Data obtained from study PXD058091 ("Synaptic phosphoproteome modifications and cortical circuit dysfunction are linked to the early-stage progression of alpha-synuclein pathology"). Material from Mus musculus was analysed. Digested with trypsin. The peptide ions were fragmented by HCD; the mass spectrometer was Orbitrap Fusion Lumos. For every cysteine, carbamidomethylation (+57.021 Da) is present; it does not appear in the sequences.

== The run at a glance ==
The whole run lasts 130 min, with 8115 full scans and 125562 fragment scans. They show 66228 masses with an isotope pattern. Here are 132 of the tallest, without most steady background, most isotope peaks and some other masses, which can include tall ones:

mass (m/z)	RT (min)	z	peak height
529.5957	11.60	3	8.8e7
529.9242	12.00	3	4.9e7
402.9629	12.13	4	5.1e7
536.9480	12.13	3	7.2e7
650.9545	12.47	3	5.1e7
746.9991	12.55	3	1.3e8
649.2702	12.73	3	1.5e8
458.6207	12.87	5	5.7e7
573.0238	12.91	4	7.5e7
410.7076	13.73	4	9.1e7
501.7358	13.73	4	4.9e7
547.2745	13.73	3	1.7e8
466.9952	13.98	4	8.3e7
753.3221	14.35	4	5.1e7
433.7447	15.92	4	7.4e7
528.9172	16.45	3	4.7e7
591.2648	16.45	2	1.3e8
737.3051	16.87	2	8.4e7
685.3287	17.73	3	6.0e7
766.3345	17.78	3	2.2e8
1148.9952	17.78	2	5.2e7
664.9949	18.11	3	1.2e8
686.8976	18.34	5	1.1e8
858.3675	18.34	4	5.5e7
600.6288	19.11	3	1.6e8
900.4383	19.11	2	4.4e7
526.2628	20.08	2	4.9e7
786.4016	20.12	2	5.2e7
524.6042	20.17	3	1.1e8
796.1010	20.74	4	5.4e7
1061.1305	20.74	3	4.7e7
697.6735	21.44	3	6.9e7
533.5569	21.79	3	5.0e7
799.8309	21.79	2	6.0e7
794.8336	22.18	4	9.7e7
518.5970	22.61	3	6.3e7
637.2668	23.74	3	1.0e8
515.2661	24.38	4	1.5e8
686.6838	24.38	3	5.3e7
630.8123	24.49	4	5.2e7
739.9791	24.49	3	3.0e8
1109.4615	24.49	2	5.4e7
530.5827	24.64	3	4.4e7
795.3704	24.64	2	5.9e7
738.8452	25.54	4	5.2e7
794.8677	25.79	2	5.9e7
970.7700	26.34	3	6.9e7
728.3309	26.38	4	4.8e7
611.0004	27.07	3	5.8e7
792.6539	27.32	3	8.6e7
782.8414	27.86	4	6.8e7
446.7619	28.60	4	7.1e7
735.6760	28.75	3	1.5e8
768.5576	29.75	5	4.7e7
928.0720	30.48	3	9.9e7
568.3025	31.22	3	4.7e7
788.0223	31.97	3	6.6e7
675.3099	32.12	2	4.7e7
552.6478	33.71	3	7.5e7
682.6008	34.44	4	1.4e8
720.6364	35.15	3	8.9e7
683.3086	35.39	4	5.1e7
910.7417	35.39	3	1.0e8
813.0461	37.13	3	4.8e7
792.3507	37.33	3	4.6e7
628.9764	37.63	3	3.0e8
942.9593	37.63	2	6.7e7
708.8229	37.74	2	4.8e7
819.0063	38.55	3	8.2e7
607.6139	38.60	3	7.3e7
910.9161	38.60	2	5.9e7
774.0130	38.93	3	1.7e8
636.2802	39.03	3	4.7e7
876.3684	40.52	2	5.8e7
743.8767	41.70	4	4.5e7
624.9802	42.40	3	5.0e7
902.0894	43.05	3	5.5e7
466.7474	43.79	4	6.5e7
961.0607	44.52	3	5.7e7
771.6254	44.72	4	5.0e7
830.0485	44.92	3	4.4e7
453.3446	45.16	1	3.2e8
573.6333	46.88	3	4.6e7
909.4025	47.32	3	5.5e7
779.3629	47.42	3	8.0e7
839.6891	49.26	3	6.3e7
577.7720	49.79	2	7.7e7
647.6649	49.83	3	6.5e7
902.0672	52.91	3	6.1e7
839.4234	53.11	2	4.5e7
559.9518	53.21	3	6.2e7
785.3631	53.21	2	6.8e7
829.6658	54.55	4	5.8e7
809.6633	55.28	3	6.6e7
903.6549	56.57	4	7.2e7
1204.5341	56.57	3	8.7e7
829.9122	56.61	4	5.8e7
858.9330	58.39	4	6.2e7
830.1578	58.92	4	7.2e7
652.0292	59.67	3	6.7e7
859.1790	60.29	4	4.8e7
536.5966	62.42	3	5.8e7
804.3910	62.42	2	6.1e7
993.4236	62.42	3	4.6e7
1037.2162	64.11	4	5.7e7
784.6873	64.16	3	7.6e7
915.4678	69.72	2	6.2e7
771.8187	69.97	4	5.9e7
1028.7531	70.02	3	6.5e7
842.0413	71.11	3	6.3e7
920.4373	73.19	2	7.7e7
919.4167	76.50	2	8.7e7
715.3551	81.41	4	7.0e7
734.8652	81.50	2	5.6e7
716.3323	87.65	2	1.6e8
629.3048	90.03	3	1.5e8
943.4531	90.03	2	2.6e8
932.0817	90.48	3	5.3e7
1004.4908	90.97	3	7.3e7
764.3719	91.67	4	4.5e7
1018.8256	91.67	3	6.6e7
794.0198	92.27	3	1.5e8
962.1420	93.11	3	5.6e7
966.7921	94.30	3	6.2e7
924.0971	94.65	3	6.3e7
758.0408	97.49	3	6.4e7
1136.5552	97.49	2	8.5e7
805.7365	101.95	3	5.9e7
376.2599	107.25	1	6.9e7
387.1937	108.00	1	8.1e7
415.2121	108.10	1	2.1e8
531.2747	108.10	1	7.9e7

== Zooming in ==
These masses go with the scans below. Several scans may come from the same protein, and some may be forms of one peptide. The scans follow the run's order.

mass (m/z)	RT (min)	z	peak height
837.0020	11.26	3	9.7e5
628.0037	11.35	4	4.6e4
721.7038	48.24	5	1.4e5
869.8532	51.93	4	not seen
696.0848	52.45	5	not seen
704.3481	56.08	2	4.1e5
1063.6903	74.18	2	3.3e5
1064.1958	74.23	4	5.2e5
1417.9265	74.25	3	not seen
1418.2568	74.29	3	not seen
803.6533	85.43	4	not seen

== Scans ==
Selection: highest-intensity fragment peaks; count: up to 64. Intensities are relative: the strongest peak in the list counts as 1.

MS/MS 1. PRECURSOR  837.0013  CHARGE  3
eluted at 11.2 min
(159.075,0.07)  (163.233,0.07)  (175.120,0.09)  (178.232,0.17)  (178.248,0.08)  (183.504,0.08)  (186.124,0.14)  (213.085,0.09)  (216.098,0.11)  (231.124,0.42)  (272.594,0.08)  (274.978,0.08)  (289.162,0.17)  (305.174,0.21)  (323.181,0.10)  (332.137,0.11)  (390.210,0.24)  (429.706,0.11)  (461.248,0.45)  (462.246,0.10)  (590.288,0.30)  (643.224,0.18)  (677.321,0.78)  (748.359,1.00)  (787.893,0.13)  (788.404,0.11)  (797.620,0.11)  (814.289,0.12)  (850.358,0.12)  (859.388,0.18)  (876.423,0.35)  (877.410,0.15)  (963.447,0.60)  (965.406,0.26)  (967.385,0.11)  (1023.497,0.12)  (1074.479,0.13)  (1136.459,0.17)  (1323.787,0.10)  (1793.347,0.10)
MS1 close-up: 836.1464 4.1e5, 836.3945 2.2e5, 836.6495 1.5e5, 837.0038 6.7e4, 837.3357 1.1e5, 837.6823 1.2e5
Plausible peptides:
- GKHPDGEEDGNS[+79.9663]DQSQASEATGGR: very strong, 99%
Protein: Melanoma-associated antigen D1 (Maged2, Q9ER67)
Peak identities:
y1 175.120
y3 289.162
y4 390.210
y5 461.248
y5^2 231.124
y6 590.288
y7 677.321
y8 748.359
y9 876.423
y10 963.447
b2 186.124
b3 323.181
b8 850.358
b9 965.406
b11 1136.459
y9-NH3 859.388
y9-H2O^2 429.706
y11-NH3 1074.479
b3-H2O 305.174
b12-H2O^2 643.224
int AS 159.075
int QS 216.098

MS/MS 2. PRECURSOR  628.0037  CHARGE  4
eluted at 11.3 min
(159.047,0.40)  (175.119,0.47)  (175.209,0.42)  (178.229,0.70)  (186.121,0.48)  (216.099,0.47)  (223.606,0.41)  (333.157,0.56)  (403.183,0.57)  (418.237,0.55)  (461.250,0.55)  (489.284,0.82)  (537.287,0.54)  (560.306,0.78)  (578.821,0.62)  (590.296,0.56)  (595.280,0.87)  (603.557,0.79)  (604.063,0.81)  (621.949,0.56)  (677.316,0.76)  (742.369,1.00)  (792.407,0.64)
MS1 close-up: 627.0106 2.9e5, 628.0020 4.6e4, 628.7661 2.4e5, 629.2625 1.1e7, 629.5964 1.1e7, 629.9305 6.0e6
Plausible peptides:
- GKHPDGEEDGNSDQS[+79.9663]QASEATGGR: very weak, 30%
- GKHPDGEEDGNS[+79.9663]DQSQASEATGGR: very weak, 30%
The doubt is over which residue is modified.
Protein: Melanoma-associated antigen D1 (Maged2, Q9ER67), if the peptide is right
Peak identities for the first candidate:
y1 175.119
y5 461.250
y6 590.296
y7 677.316
b2 186.121

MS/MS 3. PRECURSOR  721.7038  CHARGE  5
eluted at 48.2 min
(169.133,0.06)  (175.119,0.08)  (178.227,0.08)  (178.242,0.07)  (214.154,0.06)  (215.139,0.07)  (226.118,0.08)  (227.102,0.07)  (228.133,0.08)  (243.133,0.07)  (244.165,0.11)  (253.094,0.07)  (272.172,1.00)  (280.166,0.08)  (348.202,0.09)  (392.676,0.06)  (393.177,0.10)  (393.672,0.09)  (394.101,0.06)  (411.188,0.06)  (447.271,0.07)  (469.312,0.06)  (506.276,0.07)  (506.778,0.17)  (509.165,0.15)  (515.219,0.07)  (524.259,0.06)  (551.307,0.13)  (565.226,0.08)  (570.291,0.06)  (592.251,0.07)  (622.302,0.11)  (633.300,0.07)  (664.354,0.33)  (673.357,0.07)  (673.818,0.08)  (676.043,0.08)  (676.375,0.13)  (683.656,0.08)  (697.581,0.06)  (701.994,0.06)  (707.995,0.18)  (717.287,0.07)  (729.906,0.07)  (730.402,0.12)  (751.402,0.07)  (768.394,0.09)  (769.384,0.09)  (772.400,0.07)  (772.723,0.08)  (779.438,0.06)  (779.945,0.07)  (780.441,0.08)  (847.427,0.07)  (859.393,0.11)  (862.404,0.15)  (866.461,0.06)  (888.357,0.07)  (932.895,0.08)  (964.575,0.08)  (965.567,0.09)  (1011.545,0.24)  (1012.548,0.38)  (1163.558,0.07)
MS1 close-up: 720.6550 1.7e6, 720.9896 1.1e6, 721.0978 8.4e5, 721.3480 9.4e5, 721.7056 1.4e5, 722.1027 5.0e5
Plausible peptides:
- KVQIPVSHPDPEPVS[+79.9663]DNEDDSY[+79.9663]DEEVHDPR: very weak, 25%
- KVQIPVSHPDPEPVSDNEDDS[+79.9663]Y[+79.9663]DEEVHDPR: very weak, 20%
- KVQIPVSHPDPEPVS[+79.9663]DNEDDS[+79.9663]YDEEVHDPR: very weak, 15%
The doubt is over which residue is modified.
Protein: Tight junction protein 1 (Tjp1, P39447), if the peptide is right
Peak identities for the first candidate:
y1 175.119
y2 272.172
y4 524.259
b4 469.312
b10^2 551.307
b12^2 664.354
b18^3 683.656
int PVSHPD 633.300

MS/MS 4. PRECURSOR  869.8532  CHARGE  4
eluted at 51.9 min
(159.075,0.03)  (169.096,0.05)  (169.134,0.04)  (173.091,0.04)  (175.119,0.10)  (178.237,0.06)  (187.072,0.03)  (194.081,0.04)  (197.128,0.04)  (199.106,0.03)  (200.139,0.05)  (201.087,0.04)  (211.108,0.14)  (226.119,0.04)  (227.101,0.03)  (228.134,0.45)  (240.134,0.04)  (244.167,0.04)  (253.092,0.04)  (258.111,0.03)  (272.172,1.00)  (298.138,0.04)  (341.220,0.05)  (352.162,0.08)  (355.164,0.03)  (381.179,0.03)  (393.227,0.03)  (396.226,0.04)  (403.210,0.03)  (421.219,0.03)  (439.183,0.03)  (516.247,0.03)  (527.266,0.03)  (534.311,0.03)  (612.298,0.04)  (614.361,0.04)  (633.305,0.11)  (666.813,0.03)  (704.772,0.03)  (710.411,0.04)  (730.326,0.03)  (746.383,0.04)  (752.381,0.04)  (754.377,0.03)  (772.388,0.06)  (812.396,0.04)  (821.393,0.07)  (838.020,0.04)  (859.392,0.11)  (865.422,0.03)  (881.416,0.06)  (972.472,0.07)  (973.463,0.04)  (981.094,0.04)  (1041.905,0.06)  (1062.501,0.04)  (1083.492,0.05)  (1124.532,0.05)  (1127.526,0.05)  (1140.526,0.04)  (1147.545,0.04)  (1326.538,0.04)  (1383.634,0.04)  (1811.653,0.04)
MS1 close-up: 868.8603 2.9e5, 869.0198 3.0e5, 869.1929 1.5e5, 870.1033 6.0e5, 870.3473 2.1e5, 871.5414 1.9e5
Plausible peptides:
- VQIPVS[+79.9663]HPDPEPVS[+79.9663]DNEDDSYDEEVHDPR: very weak, 20%
- VQIPVS[+79.9663]HPDPEPVSDNEDDS[+79.9663]YDEEVHDPR: very weak, 15%
- VQIPVSHPDPEPVS[+79.9663]DNEDDS[+79.9663]YDEEVHDPR: very weak, 10%
- VQIPVSHPDPEPVS[+79.9663]DNEDDSY[+79.9663]DEEVHDPR: very weak, 5%
The doubt is over which residue is modified.
Protein: Tight junction protein 1 (Tjp1, P39447), if the peptide is right
Peak identities for the first candidate:
y1 175.119
y2 272.172
y6 752.381
y7 881.416
b2 228.134
b3 341.220
b2-NH3 211.108
a2 200.139
int PV-CO 169.134
int PV 197.128
int PE-CO 199.106
int PE 227.101
int HD 253.092
int VHD 352.162
int PDPE 439.183

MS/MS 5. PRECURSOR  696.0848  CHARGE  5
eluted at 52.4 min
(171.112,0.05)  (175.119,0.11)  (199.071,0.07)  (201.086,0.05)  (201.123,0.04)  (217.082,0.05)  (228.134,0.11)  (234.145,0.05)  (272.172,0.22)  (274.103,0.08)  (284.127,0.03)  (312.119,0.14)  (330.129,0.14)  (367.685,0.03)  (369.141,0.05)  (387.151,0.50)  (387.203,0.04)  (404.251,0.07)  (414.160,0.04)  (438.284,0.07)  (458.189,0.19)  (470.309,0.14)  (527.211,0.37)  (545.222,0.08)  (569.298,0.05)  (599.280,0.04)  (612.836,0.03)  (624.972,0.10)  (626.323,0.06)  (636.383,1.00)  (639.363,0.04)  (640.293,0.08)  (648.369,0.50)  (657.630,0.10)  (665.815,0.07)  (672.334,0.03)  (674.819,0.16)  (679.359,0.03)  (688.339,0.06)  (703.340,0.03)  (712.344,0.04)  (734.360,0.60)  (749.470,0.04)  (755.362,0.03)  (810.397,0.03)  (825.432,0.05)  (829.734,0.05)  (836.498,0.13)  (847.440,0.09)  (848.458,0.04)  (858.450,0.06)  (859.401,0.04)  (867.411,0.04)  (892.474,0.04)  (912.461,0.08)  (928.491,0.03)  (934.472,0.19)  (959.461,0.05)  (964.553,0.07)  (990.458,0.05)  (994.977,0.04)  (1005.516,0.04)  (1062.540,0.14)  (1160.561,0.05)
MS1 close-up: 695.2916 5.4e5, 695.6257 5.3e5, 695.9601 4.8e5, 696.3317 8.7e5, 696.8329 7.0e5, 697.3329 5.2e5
Plausible peptides:
- VQIPVS[+79.9663]HPDPEPVS[+79.9663]DNEDDSYDEEVHDPR: very weak, 20%
- VQIPVS[+79.9663]HPDPEPVSDNEDDS[+79.9663]YDEEVHDPR: very weak, 15%
- VQIPVS[+79.9663]HPDPEPVSDNEDDSY[+79.9663]DEEVHDPR: very weak, 10%
The doubt is over which residue is modified.
Protein: Tight junction protein 1 (Tjp1, P39447), if the peptide is right
Peak identities for the first candidate:
y1 175.119
y2 272.172
y3 387.203
b2 228.134
b11^2 640.293
y6-H2O 734.360
y6-H2O^2 367.685

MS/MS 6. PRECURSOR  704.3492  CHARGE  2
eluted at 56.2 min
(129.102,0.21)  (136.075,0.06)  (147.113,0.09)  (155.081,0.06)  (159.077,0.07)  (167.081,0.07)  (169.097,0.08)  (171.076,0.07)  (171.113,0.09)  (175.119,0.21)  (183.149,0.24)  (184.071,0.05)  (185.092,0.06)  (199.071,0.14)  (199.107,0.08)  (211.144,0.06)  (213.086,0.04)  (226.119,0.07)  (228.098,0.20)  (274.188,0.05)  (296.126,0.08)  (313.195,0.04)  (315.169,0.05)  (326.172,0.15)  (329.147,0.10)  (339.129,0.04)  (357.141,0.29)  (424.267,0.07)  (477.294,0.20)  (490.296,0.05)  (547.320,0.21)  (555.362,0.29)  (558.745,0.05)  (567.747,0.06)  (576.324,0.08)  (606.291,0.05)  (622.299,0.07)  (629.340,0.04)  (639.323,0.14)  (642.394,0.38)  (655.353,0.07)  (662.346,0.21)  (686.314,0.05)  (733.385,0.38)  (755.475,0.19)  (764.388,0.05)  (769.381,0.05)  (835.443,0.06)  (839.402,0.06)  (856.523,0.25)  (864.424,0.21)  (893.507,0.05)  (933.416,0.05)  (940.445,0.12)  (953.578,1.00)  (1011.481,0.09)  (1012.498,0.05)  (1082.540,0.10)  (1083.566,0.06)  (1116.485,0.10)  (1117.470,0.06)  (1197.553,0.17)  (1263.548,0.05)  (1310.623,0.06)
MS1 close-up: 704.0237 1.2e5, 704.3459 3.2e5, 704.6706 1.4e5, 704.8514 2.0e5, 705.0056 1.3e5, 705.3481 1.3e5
Plausible peptides:
- TGS[+79.9663]EPTLSPALVR: very strong, 98%
Protein: Breast cancer anti-estrogen resistance protein 3 homolog (Bcar3, Q9QZK2)
Peak identities:
y1 175.119
y2 274.188
y5 555.362
y6 642.394
y7 755.475
y8 856.523
y9 953.578
y9^2 477.294
b2 159.077
y11-H3PO4^2 576.324
b3-H3PO4 228.098
b4-H3PO4 357.141
b11-H2O 1116.485
parent-H3PO4^2 655.353
int SP-H2O 167.081
int PA 169.097
int PT-CO 171.113
int SP 185.092
int PT 199.107

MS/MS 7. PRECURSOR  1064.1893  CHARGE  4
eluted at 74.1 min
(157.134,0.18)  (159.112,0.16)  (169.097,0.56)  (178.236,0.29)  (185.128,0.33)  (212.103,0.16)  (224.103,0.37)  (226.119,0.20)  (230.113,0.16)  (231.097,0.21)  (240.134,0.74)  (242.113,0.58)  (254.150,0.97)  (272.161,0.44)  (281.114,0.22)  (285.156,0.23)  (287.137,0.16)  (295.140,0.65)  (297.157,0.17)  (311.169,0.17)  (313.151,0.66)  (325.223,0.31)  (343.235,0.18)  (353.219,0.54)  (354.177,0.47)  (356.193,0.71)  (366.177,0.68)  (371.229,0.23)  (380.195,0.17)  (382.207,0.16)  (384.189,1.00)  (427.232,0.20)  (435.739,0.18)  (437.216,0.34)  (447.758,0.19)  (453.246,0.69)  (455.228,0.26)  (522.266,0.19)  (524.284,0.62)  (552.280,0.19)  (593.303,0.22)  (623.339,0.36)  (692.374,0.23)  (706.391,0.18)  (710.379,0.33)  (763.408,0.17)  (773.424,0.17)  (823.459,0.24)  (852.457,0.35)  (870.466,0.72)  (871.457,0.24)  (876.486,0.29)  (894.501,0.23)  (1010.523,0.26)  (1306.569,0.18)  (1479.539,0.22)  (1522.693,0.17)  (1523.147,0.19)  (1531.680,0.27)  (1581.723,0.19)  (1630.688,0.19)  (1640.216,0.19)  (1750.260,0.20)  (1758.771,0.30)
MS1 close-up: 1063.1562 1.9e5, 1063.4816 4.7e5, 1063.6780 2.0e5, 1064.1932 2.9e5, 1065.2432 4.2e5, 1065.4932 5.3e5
Plausible peptides:
- HTSDYEDTDTEGGAY[+79.9663]TDQELDETLN[+0.9840]DEVGTPPESAITR with an M+1 precursor: very weak, 30%
- HTSDYEDTDTEGGAY[+79.9663]TDQELDETLNDEVGTPPESAITR with an M+2 precursor: very weak, 10%
- HTSDYEDTDTEGGAY[+79.9663]TDQ[+0.9840]ELDETLNDEVGTPPESAITR with an M+1 precursor: very weak, 5%
- HTSDY[+79.9663]EDTDTEGGAYTDQELDETLNDEVGTPPESAITR with an M+2 precursor: very weak, 5%
Protein: Tight junction protein 1 (Tjp1, P39447), if the peptide is right
Peak identities for the first candidate:
y7 773.424
y8 870.466
y8^2 435.739
b14 1479.539
y8-H2O 852.457
y8-NH3^2 427.232
y10-H2O 1010.523

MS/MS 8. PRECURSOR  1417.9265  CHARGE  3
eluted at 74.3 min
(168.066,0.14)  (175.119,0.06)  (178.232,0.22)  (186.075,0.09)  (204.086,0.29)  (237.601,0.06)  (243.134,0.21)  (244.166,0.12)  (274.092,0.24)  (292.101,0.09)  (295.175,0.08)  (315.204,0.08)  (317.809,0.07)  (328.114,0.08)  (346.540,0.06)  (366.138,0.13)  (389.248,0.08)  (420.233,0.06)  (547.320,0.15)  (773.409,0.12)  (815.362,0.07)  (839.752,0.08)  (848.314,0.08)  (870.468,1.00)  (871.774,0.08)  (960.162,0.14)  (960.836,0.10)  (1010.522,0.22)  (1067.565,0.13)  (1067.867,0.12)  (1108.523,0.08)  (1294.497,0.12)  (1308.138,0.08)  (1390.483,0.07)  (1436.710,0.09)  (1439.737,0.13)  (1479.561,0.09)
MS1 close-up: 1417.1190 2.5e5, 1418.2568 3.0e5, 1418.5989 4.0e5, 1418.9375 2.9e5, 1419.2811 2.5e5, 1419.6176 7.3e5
Plausible peptides:
- HTSDYEDTDTEGGAYTDQELDETLNDEVGT[+79.9663]PPESAITR: weak, 60%
Protein: Tight junction protein 1 (Tjp1, P39447), if the peptide is right
Peak identities:
y1 175.119
y3 389.248
y5 547.320
y7 773.409
y8 870.468
y10 1108.523
b7 848.314
b14 1479.561
y10-H3PO4 1010.522
b13-H2O 1390.483

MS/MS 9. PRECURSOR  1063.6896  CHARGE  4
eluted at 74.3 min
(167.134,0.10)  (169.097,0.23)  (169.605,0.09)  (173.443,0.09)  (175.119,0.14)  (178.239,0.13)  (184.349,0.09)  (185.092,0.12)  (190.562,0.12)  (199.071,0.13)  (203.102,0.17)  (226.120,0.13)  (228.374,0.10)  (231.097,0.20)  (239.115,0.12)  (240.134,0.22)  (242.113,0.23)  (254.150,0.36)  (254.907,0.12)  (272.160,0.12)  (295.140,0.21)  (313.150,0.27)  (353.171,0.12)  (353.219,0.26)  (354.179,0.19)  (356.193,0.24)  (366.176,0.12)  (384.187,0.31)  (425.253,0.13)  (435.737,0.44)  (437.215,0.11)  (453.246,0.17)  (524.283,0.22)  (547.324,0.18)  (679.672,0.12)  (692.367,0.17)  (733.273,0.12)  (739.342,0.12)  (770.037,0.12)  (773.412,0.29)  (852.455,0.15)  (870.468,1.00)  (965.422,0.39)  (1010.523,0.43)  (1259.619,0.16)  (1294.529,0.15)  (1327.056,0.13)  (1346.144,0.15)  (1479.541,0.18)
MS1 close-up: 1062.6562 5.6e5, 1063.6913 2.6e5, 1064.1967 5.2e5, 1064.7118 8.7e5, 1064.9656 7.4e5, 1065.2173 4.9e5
Plausible peptides:
- HTSDYEDTDTEGGAYTDQELDETLNDEVGT[+79.9663]PPESAITR: weak, 55%
Protein: Tight junction protein 1 (Tjp1, P39447), if the peptide is right
Peak identities:
y1 175.119
y5 547.324
y7 773.412
y8 870.468
y8^2 435.737
b2 239.115
b6 733.273
b14 1479.541
y8-H2O 852.455
y10-H3PO4 1010.523
int SAI-H2O 254.150
int SAI 272.160

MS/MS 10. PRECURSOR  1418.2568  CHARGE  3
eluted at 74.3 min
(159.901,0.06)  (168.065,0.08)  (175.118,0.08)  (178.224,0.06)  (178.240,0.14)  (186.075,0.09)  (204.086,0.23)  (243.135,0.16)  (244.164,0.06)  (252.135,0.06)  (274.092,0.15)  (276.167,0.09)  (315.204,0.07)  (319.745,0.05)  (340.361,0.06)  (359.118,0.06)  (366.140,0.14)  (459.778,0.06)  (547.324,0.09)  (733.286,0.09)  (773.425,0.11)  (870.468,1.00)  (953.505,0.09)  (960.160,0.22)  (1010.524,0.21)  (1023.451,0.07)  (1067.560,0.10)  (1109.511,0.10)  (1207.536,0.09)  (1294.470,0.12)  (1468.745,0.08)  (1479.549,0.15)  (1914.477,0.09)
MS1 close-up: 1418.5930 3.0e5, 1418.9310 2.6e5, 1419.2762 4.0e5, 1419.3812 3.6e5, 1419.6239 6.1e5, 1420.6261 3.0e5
Plausible peptides:
- HTSDYEDTDTEGGAYTDQELDETLNDEVGT[+79.9663]PPESAITR with an M+1 precursor: strong, 90%
Protein: Tight junction protein 1 (Tjp1, P39447)
Peak identities:
y1 175.118
y2 276.167
y5 547.324
y7 773.425
y8 870.468
b6 733.286
b11 1294.470
b14 1479.549
y9-H3PO4 953.505
y10-H3PO4 1010.524
int EL 243.135
int NDE 359.118

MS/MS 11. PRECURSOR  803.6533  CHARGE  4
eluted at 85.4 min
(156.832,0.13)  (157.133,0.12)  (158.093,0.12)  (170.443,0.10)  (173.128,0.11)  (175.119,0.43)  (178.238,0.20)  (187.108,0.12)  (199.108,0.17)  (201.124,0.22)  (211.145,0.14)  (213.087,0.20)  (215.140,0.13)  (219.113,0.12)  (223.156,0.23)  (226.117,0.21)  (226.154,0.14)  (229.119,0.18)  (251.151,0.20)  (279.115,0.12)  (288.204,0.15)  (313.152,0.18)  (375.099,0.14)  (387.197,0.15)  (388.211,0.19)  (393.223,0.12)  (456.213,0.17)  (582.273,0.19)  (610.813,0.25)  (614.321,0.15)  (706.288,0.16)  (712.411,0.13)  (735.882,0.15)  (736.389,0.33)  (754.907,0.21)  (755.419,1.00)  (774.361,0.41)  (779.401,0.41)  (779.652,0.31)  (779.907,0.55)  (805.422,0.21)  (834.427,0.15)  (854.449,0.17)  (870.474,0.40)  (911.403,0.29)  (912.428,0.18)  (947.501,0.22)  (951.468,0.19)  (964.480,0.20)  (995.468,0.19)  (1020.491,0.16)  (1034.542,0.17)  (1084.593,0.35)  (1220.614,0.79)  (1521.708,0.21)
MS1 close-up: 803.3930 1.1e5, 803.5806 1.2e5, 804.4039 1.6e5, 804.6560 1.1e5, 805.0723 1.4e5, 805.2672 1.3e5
Plausible peptides:
- [+42.0106]-MDS[+79.9663]PPKLTGETLIVHHIPLVHCQVPDR: moderate, 75%
- [+42.0106]-MDSPPKLT[+79.9663]GETLIVHHIPLVHCQVPDR: very weak, 10%
- [+42.0106]-MDSPPKLTGET[+79.9663]LIVHHIPLVHCQVPDR: very weak, 5%
The doubt is over which residue is modified.
Protein: AP-4 complex accessory subunit RUSC2 (Rusc2, Q80U22)
Peak identities for the first candidate:
y1 175.119
y3 387.197
y5 614.321
y6 774.361
y7 911.403
y7^2 456.213
y10 1220.614
y10^2 610.813
y12^2 735.882
y1-NH3 158.093
b9-H3PO4 951.468
b17-H3PO4^2 947.501
int HHI 388.211

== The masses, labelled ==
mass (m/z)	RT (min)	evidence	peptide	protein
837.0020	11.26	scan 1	GKHPDGEEDGNS[+79.9663]DQSQASEATGGR	Maged2
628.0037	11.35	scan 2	GKHPDGEEDGNSDQS[+79.9663]QASEATGGR (only a guess)	Maged2, if the peptide is right
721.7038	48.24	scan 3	KVQIPVSHPDPEPVS[+79.9663]DNEDDSY[+79.9663]DEEVHDPR (only a guess)	Tjp1, if the peptide is right
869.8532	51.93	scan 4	VQIPVS[+79.9663]HPDPEPVS[+79.9663]DNEDDSYDEEVHDPR (only a guess)	Tjp1, if the peptide is right
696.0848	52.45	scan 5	VQIPVS[+79.9663]HPDPEPVS[+79.9663]DNEDDSYDEEVHDPR (only a guess)	Tjp1, if the peptide is right
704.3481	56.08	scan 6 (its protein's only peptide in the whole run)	TGS[+79.9663]EPTLSPALVR	Bcar3 (rests on one peptide)
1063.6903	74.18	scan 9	HTSDYEDTDTEGGAYTDQELDETLNDEVGT[+79.9663]PPESAITR (uncertain)	Tjp1, if the peptide is right
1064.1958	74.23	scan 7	HTSDYEDTDTEGGAY[+79.9663]TDQELDETLN[+0.9840]DEVGTPPESAITR with an M+1 precursor (only a guess)	Tjp1, if the peptide is right
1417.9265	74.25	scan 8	HTSDYEDTDTEGGAYTDQELDETLNDEVGT[+79.9663]PPESAITR (uncertain)	Tjp1, if the peptide is right
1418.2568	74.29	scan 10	HTSDYEDTDTEGGAYTDQELDETLNDEVGT[+79.9663]PPESAITR with an M+1 precursor	Tjp1
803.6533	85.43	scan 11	[+42.0106]-MDS[+79.9663]PPKLTGETLIVHHIPLVHCQVPDR (site uncertain)	Rusc2